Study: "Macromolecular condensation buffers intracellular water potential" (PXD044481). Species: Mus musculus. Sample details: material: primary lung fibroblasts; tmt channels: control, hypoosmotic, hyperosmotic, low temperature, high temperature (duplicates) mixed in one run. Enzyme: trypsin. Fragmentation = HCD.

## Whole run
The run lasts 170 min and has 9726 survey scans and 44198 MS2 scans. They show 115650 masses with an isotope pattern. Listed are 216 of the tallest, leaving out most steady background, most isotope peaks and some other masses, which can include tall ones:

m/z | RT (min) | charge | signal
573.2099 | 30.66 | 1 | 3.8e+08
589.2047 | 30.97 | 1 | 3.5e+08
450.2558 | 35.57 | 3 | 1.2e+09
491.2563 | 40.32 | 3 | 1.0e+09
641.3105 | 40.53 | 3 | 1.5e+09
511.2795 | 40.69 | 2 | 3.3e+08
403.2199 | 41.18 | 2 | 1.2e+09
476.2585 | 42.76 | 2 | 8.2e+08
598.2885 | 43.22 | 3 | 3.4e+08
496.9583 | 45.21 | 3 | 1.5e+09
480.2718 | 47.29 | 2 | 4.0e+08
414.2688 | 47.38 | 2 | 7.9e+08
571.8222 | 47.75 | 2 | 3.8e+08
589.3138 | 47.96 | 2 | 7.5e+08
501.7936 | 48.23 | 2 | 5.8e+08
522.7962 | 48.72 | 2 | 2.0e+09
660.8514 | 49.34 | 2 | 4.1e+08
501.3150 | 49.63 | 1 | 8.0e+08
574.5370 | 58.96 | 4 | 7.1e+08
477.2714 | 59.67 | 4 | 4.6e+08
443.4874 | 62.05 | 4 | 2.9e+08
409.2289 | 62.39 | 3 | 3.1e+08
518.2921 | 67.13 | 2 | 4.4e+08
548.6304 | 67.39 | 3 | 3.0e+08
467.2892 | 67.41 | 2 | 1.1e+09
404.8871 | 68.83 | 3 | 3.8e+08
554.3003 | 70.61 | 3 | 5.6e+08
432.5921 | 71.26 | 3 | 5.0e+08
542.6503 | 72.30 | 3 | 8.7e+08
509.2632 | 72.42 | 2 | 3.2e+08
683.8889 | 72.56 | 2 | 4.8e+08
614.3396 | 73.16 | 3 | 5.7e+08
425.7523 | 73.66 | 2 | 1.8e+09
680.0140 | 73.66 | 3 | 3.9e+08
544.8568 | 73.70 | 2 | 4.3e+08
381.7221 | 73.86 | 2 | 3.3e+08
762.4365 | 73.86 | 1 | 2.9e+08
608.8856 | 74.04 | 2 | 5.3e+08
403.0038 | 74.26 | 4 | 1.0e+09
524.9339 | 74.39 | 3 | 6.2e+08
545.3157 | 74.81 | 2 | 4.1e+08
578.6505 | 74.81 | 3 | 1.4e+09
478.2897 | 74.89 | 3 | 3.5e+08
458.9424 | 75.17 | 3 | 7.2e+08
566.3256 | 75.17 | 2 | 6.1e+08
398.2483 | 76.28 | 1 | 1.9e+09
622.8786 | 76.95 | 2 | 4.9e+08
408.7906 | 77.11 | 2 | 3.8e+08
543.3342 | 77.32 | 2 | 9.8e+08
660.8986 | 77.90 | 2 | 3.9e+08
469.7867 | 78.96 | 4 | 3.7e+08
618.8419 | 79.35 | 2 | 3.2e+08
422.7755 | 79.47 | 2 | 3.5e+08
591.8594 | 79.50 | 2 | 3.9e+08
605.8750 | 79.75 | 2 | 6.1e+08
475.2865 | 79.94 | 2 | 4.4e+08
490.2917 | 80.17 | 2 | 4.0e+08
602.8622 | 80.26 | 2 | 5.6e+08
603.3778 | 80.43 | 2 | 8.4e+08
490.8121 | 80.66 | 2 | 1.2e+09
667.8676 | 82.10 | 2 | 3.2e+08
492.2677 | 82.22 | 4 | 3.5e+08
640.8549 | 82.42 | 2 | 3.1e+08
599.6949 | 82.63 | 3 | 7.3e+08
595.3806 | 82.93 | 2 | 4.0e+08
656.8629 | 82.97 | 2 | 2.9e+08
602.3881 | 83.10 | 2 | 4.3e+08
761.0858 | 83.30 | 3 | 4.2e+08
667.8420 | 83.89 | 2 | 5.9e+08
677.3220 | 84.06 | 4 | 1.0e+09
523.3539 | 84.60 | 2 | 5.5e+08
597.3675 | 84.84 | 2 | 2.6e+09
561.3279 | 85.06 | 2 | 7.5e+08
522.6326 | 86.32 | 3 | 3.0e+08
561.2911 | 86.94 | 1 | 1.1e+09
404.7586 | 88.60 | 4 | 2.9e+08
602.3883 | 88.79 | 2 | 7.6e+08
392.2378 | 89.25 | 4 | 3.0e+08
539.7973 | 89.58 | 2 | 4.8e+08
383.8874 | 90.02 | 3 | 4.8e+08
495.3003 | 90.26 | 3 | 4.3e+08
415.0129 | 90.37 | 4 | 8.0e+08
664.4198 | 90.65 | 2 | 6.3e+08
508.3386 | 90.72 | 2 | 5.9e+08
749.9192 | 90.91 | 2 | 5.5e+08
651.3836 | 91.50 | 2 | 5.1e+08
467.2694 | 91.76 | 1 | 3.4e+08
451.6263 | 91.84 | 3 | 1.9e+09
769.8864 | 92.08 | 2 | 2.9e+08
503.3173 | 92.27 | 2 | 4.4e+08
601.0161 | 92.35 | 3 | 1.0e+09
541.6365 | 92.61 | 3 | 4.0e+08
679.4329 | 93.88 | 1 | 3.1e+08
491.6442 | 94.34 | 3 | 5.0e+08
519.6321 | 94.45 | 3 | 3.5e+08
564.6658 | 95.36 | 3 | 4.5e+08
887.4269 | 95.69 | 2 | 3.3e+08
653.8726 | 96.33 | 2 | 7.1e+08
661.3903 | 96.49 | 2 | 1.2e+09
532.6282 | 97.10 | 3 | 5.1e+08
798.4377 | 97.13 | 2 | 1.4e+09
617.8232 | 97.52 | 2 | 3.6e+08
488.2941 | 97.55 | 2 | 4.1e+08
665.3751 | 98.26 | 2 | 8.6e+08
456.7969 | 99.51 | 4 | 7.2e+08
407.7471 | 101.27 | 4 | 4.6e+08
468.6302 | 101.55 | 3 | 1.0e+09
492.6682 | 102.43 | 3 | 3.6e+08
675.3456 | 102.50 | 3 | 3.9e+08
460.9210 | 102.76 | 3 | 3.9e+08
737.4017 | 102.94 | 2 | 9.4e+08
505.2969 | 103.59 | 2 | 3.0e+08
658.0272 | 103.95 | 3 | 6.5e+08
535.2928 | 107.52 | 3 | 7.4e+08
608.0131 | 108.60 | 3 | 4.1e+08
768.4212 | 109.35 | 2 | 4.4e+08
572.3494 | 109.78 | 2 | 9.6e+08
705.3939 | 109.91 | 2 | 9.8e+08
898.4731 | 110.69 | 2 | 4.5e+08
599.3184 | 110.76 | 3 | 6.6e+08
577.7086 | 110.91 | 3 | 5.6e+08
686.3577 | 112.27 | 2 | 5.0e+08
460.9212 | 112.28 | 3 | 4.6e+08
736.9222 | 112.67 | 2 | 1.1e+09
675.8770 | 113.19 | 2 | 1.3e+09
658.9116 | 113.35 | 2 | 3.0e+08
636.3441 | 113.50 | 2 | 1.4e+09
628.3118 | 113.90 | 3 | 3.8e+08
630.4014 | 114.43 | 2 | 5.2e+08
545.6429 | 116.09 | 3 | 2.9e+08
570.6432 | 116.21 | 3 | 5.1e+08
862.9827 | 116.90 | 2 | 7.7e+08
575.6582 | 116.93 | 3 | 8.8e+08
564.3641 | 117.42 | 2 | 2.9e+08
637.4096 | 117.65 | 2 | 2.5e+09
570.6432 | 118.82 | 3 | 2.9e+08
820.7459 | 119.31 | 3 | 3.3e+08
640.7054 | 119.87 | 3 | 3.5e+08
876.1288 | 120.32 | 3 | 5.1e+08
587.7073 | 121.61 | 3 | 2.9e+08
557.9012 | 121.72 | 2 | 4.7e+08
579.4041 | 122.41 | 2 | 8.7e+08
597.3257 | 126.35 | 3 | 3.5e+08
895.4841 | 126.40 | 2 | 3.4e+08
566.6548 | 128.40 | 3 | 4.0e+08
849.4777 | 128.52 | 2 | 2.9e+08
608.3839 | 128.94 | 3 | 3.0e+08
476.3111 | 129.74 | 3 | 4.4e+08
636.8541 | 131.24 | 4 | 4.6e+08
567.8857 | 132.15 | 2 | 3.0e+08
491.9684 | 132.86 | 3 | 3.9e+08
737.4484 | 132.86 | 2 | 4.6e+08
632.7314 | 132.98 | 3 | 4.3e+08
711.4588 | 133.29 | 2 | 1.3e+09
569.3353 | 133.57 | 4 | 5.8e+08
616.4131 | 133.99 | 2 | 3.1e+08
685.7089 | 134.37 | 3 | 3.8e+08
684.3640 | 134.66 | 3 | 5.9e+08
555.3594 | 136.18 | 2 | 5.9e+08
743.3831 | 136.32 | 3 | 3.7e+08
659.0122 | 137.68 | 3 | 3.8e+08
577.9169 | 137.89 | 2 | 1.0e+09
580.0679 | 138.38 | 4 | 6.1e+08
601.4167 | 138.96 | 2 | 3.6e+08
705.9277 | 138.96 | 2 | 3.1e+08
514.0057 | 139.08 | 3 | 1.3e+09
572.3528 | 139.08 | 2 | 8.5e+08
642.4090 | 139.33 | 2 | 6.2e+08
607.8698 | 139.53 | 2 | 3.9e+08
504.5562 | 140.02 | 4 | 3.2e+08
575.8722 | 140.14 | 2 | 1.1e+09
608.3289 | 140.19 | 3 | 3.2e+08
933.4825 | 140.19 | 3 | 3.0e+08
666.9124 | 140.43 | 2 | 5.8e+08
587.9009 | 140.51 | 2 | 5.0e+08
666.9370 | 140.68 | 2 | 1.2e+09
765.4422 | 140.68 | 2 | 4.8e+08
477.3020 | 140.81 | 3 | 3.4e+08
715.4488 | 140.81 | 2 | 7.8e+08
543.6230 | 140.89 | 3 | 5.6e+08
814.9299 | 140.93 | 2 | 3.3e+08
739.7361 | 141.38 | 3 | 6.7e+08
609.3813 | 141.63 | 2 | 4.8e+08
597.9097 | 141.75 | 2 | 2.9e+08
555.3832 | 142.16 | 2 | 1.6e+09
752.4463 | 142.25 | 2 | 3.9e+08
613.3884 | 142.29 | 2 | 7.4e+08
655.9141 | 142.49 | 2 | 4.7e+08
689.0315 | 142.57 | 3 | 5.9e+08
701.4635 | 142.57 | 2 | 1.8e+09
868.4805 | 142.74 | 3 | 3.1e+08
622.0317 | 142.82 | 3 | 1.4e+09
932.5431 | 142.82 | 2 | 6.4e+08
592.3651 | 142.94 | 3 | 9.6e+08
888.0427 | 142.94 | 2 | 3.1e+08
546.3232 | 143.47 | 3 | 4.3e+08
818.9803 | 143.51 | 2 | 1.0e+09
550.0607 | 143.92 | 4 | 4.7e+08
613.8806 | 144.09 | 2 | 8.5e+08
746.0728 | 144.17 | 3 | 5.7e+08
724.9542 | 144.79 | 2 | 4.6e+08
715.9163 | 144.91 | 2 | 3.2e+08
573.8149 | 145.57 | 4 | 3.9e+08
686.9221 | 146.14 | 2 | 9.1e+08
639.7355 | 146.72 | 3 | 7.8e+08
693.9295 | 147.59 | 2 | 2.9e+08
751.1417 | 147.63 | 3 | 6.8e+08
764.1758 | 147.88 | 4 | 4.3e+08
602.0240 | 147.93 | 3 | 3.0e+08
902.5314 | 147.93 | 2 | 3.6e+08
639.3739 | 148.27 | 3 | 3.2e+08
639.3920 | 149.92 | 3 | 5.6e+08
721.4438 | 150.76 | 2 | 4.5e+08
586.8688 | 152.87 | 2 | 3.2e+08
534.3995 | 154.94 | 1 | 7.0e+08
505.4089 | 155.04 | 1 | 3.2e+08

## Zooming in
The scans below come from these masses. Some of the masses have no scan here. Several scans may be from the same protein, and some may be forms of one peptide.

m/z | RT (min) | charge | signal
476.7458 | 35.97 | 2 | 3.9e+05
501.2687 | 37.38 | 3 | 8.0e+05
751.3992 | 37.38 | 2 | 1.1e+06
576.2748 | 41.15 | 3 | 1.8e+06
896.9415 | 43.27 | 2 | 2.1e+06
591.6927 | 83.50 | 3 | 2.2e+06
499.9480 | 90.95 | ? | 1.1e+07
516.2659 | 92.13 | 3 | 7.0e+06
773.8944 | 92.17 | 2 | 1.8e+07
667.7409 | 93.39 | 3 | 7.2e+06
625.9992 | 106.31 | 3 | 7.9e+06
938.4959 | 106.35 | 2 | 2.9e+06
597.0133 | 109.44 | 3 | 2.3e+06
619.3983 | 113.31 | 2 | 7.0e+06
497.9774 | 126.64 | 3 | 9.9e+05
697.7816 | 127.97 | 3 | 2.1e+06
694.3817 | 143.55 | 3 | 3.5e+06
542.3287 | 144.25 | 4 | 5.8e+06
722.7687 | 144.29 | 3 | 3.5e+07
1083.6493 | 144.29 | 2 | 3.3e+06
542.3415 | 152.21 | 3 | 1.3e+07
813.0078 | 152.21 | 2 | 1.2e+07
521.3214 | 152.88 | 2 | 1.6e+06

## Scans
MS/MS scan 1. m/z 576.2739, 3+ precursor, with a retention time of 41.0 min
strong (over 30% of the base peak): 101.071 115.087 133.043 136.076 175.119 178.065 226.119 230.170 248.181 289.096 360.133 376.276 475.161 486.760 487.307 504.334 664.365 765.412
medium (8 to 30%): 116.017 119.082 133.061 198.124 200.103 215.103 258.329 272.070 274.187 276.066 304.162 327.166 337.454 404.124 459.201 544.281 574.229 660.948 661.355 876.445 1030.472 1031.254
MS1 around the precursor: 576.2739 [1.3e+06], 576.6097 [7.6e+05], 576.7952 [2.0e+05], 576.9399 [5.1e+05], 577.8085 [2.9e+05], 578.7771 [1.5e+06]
Shortlist:
  VDC[Carbamidomethyl]QAYPQTC[Carbamidomethyl]QK[TMT6plex] - very strong
Ions assigned: [(376.28, "y1"), (133.04, "imm C(cam)"), (765.41, "y4"), (230.17, "intact tag"), (136.08, "imm Y"), (504.33, "y2"), (664.37, "y3"), (101.07, "imm Q"), (487.31, "y2-NH3"), (475.16, "internal-DC[Carbamidomethyl]QA"), (360.13, "internal-C[Carbamidomethyl]QA"), (486.76, "y6-H2O 2+"), (404.12, "internal-DC[Carbamidomethyl]Q"), (876.45, "y5-NH3"), (215.10, "b2"), (574.23, "b5"), (327.17, "internal-PQT")]

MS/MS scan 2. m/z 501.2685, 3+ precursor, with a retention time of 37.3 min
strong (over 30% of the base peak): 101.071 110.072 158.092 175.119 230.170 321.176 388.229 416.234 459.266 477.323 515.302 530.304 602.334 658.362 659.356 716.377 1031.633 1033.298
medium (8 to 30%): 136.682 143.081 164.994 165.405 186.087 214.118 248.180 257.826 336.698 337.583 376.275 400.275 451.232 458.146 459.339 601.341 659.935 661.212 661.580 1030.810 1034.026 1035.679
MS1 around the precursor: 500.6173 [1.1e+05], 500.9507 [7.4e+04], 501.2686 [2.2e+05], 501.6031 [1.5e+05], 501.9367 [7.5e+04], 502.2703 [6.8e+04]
Shortlist:
  [TMT6plex]-AVDSGGQGAAAAAAR - very strong
Ions assigned: [(175.12, "y1"), (459.27, "y5"), (515.30, "b3"), (530.30, "y6"), (659.36, "b5"), (658.36, "y8"), (230.17, "intact tag"), (388.23, "y4"), (716.38, "b6"), (101.07, "imm Q"), (158.09, "y1-NH3"), (602.33, "b4"), (143.08, "internal-AA"), (601.34, "y7"), (214.12, "internal-AAA"), (186.09, "internal-GQ"), (400.28, "b2")]

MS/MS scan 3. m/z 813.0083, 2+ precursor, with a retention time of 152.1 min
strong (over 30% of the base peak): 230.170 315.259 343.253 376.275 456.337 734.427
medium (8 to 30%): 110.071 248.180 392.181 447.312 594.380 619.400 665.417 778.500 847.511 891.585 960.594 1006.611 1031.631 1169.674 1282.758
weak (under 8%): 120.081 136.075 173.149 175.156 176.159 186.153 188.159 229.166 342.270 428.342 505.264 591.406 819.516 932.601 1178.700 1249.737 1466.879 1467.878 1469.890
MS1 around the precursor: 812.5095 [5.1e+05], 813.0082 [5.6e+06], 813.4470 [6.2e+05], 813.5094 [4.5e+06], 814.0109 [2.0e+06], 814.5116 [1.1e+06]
Shortlist:
  [TMT6plex]-ILYDILAFAK[TMT6plex] - very strong
Ions assigned: [(230.17, "intact tag"), (734.43, "b4"), (343.25, "b1"), (315.26, "a1"), (456.34, "b2"), (376.28, "y1"), (447.31, "y2"), (594.38, "y3"), (665.42, "y4"), (847.51, "b5"), (960.59, "b6"), (778.50, "y5"), (1031.63, "b7"), (891.59, "y6"), (392.18, "internal-LYD"), (619.40, "b3"), (1282.76, "y9"), (1169.67, "y8"), (1006.61, "y7"), (120.08, "imm F"), (1178.70, "b8"), (136.08, "imm Y"), (428.34, "a2"), (591.41, "a3"), (505.26, "internal-LYDI"), (819.52, "a5"), (1249.74, "b9"), (932.60, "a6")]

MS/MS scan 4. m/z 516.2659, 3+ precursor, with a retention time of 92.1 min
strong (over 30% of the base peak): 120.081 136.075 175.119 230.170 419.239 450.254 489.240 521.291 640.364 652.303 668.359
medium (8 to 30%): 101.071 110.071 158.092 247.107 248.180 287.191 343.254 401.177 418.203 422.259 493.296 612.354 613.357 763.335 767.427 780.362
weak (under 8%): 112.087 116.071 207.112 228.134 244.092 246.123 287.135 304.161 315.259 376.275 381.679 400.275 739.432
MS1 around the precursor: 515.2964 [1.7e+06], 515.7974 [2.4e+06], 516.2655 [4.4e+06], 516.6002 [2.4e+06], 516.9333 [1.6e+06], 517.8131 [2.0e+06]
Shortlist:
  [TMT6plex]-GYAFVQYANER - very strong
Ions assigned: [(521.29, "b3"), (120.08, "imm F"), (668.36, "b4"), (175.12, "y1"), (652.30, "y5"), (230.17, "intact tag"), (450.25, "b2"), (136.08, "imm Y"), (640.36, "a4"), (489.24, "y4"), (780.36, "y6"), (493.30, "a3"), (763.34, "y6-NH3"), (101.07, "imm Q"), (422.26, "a2"), (418.20, "y3"), (158.09, "y1-NH3"), (287.19, "b1"), (767.43, "b5"), (401.18, "y3-NH3"), (381.68, "y6-H2O 2+"), (112.09, "imm R-NH3"), (304.16, "y2"), (739.43, "a5"), (228.13, "internal-VQ"), (287.14, "y2-NH3"), (244.09, "internal-NE")]

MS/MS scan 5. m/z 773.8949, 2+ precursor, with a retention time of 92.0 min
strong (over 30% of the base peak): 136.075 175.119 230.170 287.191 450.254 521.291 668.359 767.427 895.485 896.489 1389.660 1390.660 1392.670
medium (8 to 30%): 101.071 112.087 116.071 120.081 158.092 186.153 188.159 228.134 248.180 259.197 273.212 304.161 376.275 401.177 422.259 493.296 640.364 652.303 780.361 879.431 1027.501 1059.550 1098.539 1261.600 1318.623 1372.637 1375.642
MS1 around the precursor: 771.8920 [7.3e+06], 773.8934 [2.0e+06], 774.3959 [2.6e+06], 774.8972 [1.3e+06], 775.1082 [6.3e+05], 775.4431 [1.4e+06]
Same neutral mass as scan 4, at another charge and at about the same time. Shared peaks include scan 4's b2, b3, b4, b5, y1, y2, y5 and y6.
Shortlist:
  [TMT6plex]-GYAFVQYANER - very strong
Ions assigned: [(175.12, "y1"), (230.17, "intact tag"), (668.36, "b4"), (136.08, "imm Y"), (521.29, "b3"), (287.19, "b1"), (450.25, "b2"), (767.43, "b5"), (895.49, "b6"), (422.26, "a2"), (120.08, "imm F"), (101.07, "imm Q"), (158.09, "y1-NH3"), (401.18, "y3-NH3"), (112.09, "imm R-NH3"), (259.20, "a1"), (640.36, "a4"), (304.16, "y2"), (228.13, "internal-VQ"), (493.30, "a3"), (780.36, "y6"), (652.30, "y5"), (879.43, "y7")]

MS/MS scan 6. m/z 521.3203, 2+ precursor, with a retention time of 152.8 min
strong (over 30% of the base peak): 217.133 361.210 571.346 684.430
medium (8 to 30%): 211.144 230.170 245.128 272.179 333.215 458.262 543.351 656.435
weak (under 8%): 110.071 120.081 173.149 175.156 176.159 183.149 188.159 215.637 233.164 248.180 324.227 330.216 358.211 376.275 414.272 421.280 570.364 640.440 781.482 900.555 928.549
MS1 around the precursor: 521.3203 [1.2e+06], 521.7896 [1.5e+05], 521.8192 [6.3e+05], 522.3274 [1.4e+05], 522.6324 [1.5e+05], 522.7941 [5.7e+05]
Shortlist: unassigned

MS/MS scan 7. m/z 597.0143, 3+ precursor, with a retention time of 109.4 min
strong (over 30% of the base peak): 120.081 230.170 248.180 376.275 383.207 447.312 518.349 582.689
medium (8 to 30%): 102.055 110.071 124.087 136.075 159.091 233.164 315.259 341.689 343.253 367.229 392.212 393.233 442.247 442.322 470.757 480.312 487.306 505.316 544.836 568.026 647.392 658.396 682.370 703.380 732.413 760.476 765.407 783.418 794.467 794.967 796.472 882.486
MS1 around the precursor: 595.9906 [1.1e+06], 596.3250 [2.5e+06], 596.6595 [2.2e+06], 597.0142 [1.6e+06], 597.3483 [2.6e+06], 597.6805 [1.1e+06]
Shortlist:
  [TMT6plex]-HISDTVFLEAAK[TMT6plex] - very strong
Ions assigned: [(120.08, "imm F"), (230.17, "intact tag"), (376.28, "y1"), (447.31, "y2"), (383.21, "b5-H2O 2+"), (518.35, "y3"), (110.07, "imm H"), (647.39, "y4"), (392.21, "b5 2+"), (783.42, "b5"), (882.49, "b6"), (682.37, "b4"), (367.23, "b1"), (765.41, "b5-H2O"), (480.31, "b2"), (341.69, "b4 2+"), (760.48, "y5"), (102.06, "imm E")]

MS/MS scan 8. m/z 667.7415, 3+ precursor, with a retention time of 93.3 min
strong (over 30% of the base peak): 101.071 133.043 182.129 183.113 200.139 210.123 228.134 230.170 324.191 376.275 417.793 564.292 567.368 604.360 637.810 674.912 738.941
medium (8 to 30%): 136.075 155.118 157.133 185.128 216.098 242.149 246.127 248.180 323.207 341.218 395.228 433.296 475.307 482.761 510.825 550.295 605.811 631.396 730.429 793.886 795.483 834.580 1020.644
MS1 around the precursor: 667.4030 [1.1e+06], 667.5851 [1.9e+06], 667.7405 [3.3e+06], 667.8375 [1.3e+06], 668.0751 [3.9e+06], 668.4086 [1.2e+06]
Shortlist:
  [TMT6plex]-FTVPHLQDTK[TMT6plex]K[TMT6plex] - strong
Ions assigned: [(230.17, "intact tag"), (417.79, "y3 2+"), (376.28, "y1"), (101.07, "imm Q"), (475.31, "y4 2+"), (834.58, "y3")]

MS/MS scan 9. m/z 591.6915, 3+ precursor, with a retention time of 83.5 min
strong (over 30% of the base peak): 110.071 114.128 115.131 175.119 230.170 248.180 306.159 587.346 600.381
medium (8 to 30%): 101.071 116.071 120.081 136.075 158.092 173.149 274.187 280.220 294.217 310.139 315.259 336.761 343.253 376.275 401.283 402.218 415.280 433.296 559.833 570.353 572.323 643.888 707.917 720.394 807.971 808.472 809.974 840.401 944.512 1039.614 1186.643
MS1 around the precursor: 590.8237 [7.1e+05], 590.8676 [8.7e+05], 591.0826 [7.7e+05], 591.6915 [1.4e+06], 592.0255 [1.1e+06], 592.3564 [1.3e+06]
Shortlist:
  [TMT6plex]-K[TMT6plex]IETQDIQALR - very strong
Ions assigned: [(230.17, "intact tag"), (587.35, "b6 2+"), (175.12, "y1"), (600.38, "y5"), (415.28, "b3 2+"), (707.92, "b8 2+"), (158.09, "y1-NH3"), (643.89, "b7 2+"), (101.07, "imm Q"), (294.22, "b1 2+"), (944.51, "y8"), (1186.64, "y10")]

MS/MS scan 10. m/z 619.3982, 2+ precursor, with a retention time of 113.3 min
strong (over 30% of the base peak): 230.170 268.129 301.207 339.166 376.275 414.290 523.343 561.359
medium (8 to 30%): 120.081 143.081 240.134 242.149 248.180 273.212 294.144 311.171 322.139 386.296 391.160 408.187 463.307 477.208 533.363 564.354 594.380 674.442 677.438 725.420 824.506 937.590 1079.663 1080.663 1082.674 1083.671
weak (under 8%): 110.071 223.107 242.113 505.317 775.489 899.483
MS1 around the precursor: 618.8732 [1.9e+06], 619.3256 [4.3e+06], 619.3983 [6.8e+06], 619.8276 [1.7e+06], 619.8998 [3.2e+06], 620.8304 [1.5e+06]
Shortlist:
  [TMT6plex]-ALFLTSK[TMT6plex] - very strong
Ions assigned: [(230.17, "intact tag"), (376.28, "y1"), (301.21, "b1"), (414.29, "b2"), (561.36, "b3"), (564.35, "y3"), (273.21, "a1"), (824.51, "y5"), (463.31, "y2"), (674.44, "b4"), (677.44, "y4"), (120.08, "imm F"), (937.59, "y6"), (386.30, "a2"), (533.36, "a3"), (775.49, "b5")]

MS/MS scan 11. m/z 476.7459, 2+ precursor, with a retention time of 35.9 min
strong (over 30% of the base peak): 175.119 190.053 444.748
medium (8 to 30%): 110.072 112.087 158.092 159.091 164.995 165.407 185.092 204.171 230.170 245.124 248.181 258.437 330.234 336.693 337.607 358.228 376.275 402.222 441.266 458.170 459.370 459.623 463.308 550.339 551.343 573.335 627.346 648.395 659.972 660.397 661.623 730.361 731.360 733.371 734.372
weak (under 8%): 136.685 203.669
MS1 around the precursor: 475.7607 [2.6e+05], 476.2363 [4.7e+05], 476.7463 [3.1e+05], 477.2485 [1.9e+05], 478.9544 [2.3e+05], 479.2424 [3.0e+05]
Shortlist: no peptide assigned

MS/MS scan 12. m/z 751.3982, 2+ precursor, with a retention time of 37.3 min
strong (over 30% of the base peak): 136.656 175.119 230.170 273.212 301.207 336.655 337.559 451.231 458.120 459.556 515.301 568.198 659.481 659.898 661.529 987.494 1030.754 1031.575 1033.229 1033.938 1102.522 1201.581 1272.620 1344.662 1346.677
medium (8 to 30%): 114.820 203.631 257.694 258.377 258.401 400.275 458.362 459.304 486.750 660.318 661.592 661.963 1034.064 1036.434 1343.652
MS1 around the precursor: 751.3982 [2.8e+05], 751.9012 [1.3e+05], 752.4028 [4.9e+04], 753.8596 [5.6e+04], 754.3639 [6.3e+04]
The same neutral mass as scan 2, in a different charge state and at about the same time. The peaks in common include scan 2's b2, b3 and y1.
Shortlist:
  [TMT6plex]-AVDSGGQGAAAAAAR - strong
Ions assigned: [(987.49, "y12"), (515.30, "b3"), (301.21, "b1"), (230.17, "intact tag"), (175.12, "y1"), (1102.52, "y13"), (273.21, "a1"), (1201.58, "y14"), (400.28, "b2")]

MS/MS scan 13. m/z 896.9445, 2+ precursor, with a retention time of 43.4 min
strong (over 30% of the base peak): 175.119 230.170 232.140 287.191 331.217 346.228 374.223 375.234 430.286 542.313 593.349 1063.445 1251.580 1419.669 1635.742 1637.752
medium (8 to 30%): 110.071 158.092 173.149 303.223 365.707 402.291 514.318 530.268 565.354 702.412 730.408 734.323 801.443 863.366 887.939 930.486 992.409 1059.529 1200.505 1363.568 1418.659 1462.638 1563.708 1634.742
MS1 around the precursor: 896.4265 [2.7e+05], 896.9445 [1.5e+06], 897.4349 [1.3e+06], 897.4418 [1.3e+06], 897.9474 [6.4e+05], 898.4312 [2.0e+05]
Shortlist:
  [TMT6plex]-GSPAPSSASSSASDLSR - strong
Ions assigned: [(230.17, "intact tag"), (375.23, "y3"), (374.22, "b2"), (542.31, "b4"), (175.12, "y1"), (1251.58, "y13"), (346.23, "a2"), (287.19, "b1"), (1419.67, "y15"), (514.32, "a4"), (887.94, "precursor-H2O 2+"), (1418.66, "b14"), (158.09, "y1-NH3")]
Probably mixed in: [TMT6plex]-TVYHAEEVQC[Carbamidomethyl]DGR, charge 2, m/z 896.93; its peaks: y2 232.14, b2 430.29, b3 593.35, b4 730.41, y6 734.32, b5 801.44, y7 863.37, b6 930.49, y8 992.41, b7 1059.53, y9 1063.45, y10 1200.51, y11 1363.57, y12 1462.64

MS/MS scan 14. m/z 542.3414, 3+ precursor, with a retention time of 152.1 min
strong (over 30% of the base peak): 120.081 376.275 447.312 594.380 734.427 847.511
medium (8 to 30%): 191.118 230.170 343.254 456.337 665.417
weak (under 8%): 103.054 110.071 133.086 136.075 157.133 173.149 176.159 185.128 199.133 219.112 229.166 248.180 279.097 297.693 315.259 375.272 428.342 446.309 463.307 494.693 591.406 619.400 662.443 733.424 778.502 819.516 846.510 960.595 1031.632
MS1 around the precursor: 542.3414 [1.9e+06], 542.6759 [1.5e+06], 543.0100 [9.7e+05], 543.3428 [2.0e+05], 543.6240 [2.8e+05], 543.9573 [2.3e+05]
The same neutral mass as scan 3, at another charge and at about the same time. Recurring here: scan 3's b5, b6, b7, y1, y2, y3, y4 and y5.
Shortlist:
  [TMT6plex]-ILYDILAFAK[TMT6plex] - very strong
Ions assigned: [(734.43, "b4"), (447.31, "y2"), (120.08, "imm F"), (376.28, "y1"), (847.51, "b5"), (594.38, "y3"), (230.17, "intact tag"), (665.42, "y4"), (456.34, "b2"), (343.25, "b1"), (191.12, "internal-AF-CO"), (619.40, "b3"), (315.26, "a1"), (960.60, "b6"), (136.08, "imm Y"), (819.52, "a5"), (219.11, "internal-AF"), (157.13, "internal-LA-CO"), (778.50, "y5"), (279.10, "internal-YD"), (1031.63, "b7"), (185.13, "internal-LA"), (297.69, "y3 2+"), (428.34, "a2"), (591.41, "a3")]

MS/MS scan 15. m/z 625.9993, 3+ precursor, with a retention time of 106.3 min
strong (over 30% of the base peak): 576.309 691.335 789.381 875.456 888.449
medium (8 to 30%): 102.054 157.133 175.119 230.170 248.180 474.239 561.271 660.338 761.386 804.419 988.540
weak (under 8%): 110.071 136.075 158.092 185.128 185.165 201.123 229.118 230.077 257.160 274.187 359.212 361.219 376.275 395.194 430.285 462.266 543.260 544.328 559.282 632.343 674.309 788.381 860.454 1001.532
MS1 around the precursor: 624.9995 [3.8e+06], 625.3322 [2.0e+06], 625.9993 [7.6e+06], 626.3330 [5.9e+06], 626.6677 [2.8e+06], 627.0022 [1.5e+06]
Shortlist:
  [TMT6plex]-EDSVEVLAIDNTSVR - very strong
Ions assigned: [(789.38, "b5"), (888.45, "b6"), (875.46, "y8"), (691.34, "y6"), (576.31, "y5"), (660.34, "b4"), (804.42, "y7"), (561.27, "b3"), (175.12, "y1"), (102.05, "imm E"), (474.24, "b2"), (157.13, "internal-LA-CO"), (761.39, "a5"), (988.54, "y9"), (230.17, "intact tag"), (632.34, "a4"), (185.13, "internal-LA"), (860.45, "a6"), (1001.53, "b7"), (543.26, "b3-H2O"), (361.22, "y3"), (559.28, "y5-NH3"), (158.09, "y1-NH3"), (229.12, "internal-VE"), (201.12, "internal-VE-CO"), (359.21, "b1"), (462.27, "y4"), (674.31, "y6-NH3"), (257.16, "y2-NH3"), (230.08, "internal-DN"), (274.19, "y2")]

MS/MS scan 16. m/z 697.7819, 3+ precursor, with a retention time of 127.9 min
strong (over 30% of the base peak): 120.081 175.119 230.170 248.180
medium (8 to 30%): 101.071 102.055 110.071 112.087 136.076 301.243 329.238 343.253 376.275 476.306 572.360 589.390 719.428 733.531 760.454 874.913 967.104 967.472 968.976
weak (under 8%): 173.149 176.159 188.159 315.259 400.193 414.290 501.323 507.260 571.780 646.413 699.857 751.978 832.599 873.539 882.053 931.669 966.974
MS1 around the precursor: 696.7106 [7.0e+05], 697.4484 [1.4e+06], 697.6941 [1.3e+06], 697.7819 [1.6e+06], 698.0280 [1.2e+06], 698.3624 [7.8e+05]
Shortlist:
  [TMT6plex]-VFIGNLNTAVVK[TMT6plex]K[TMT6plex] with an M+1 precursor - very strong
Ions assigned: [(230.17, "intact tag"), (120.08, "imm F"), (329.24, "b1"), (376.28, "y1"), (476.31, "b2"), (301.24, "a1"), (760.45, "b5"), (589.39, "b3"), (733.53, "y2"), (832.60, "y3"), (501.32, "y10 3+"), (873.54, "b6"), (931.67, "y4"), (646.41, "b4")]

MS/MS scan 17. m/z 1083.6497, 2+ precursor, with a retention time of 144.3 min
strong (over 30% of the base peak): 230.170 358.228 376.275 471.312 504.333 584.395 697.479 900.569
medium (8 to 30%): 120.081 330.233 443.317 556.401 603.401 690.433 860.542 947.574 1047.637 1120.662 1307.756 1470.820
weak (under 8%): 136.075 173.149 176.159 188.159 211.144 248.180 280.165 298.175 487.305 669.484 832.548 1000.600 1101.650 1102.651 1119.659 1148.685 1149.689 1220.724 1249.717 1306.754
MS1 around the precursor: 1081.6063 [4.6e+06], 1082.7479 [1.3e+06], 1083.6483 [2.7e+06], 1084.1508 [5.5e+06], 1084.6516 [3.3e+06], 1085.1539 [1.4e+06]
Shortlist:
  [TMT6plex]-QILLYSATFPLSVQK[TMT6plex] - very strong
Ions assigned: [(358.23, "b1"), (230.17, "intact tag"), (584.40, "b3"), (471.31, "b2"), (697.48, "b4"), (900.57, "y6"), (376.28, "y1"), (504.33, "y2"), (330.23, "a1"), (690.43, "y4"), (860.54, "b5"), (443.32, "a2"), (603.40, "y3"), (120.08, "imm F"), (947.57, "b6"), (1307.76, "y10 iso1"), (1047.64, "y7"), (556.40, "a3"), (1120.66, "b8 iso1"), (1119.66, "b8"), (1102.65, "b8-H2O iso1"), (1000.60, "b7-H2O"), (1306.75, "y10"), (1101.65, "b8-H2O"), (1149.69, "y8 iso1"), (1148.69, "y8"), (487.31, "y2-NH3"), (211.14, "internal-PL"), (832.55, "a5"), (298.18, "internal-PLS"), (669.48, "a4"), (280.17, "internal-PLS-H2O"), (136.08, "imm Y")]

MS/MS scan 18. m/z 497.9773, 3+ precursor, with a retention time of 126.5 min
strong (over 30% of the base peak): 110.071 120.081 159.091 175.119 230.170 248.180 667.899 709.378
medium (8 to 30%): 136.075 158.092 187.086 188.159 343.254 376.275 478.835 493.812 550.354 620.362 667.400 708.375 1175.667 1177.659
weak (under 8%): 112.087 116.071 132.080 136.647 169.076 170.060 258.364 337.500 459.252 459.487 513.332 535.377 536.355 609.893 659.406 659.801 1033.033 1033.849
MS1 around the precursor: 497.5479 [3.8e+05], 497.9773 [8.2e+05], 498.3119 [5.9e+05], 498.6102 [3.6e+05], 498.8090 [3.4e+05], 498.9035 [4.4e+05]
Shortlist:
  [TMT6plex]-GVWK[TMT6plex]GLFAR - strong
Ions assigned: [(230.17, "intact tag"), (159.09, "imm W"), (175.12, "y1"), (120.08, "imm F"), (550.35, "b6 2+"), (493.81, "b5 2+"), (158.09, "y1-NH3"), (659.41, "b8 2+"), (112.09, "imm R-NH3")]

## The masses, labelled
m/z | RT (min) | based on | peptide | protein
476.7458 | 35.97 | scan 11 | not assigned | -
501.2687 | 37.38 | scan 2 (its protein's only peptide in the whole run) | [TMT6plex]-AVDSGGQGAAAAAAR | Mindy2 (rests on one peptide)
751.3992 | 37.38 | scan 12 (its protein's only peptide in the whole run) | [TMT6plex]-AVDSGGQGAAAAAAR | Mindy2 (rests on one peptide)
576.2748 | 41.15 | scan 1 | VDC[Carbamidomethyl]QAYPQTC[Carbamidomethyl]QK[TMT6plex] | Dnajc10
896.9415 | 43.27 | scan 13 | [TMT6plex]-GSPAPSSASSSASDLSR | Gps1
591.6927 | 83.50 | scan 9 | [TMT6plex]-K[TMT6plex]IETQDIQALR | Me2
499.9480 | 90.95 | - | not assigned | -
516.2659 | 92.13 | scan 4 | [TMT6plex]-GYAFVQYANER | Raly
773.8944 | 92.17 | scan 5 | [TMT6plex]-GYAFVQYANER | Raly
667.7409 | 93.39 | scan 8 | [TMT6plex]-FTVPHLQDTK[TMT6plex]K[TMT6plex] | Itga5
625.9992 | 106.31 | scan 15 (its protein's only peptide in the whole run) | [TMT6plex]-EDSVEVLAIDNTSVR | Mmut (rests on one peptide)
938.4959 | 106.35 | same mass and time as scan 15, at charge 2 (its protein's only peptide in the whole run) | [TMT6plex]-EDSVEVLAIDNTSVR | Mmut (rests on one peptide)
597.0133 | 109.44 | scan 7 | [TMT6plex]-HISDTVFLEAAK[TMT6plex] | Me2
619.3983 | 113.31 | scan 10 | [TMT6plex]-ALFLTSK[TMT6plex] | Itga5
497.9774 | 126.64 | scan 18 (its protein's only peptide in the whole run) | [TMT6plex]-GVWK[TMT6plex]GLFAR | Slc25a3 (rests on one peptide)
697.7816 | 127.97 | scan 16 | [TMT6plex]-VFIGNLNTAVVK[TMT6plex]K[TMT6plex] with an M+1 precursor | Raly
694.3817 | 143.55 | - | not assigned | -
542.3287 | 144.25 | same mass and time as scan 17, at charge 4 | [TMT6plex]-QILLYSATFPLSVQK[TMT6plex] | Ddx6
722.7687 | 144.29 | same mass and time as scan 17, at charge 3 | [TMT6plex]-QILLYSATFPLSVQK[TMT6plex] | Ddx6
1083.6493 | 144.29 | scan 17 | [TMT6plex]-QILLYSATFPLSVQK[TMT6plex] | Ddx6
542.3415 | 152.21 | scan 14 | [TMT6plex]-ILYDILAFAK[TMT6plex] | Dnajc10
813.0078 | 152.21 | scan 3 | [TMT6plex]-ILYDILAFAK[TMT6plex] | Dnajc10
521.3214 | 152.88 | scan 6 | not assigned | -

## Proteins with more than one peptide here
- Scans 1, 3 and 14: 2 peptides of DnaJ homolog subfamily C member 10 (Dnajc10, Q9DC23). These scans cover residues 439-448 and 726-737 of its 793 residues.
- Scans 4, 5 and 16: 2 peptides of RNA-binding protein Raly (Raly, Q64012). These scans cover residues 23-35 and 56-66 of its 312 residues.
- Scans 7 and 9: 2 peptides of NAD-dependent malic enzyme, mitochondrial (Me2, Q99KE1). These scans cover residues 57-67 and 485-496 of its 589 residues.
- Scans 8 and 10: 2 peptides of Integrin alpha-5 (Itga5, P11688). These scans cover residues 563-569 and 752-762 of its 1053 residues.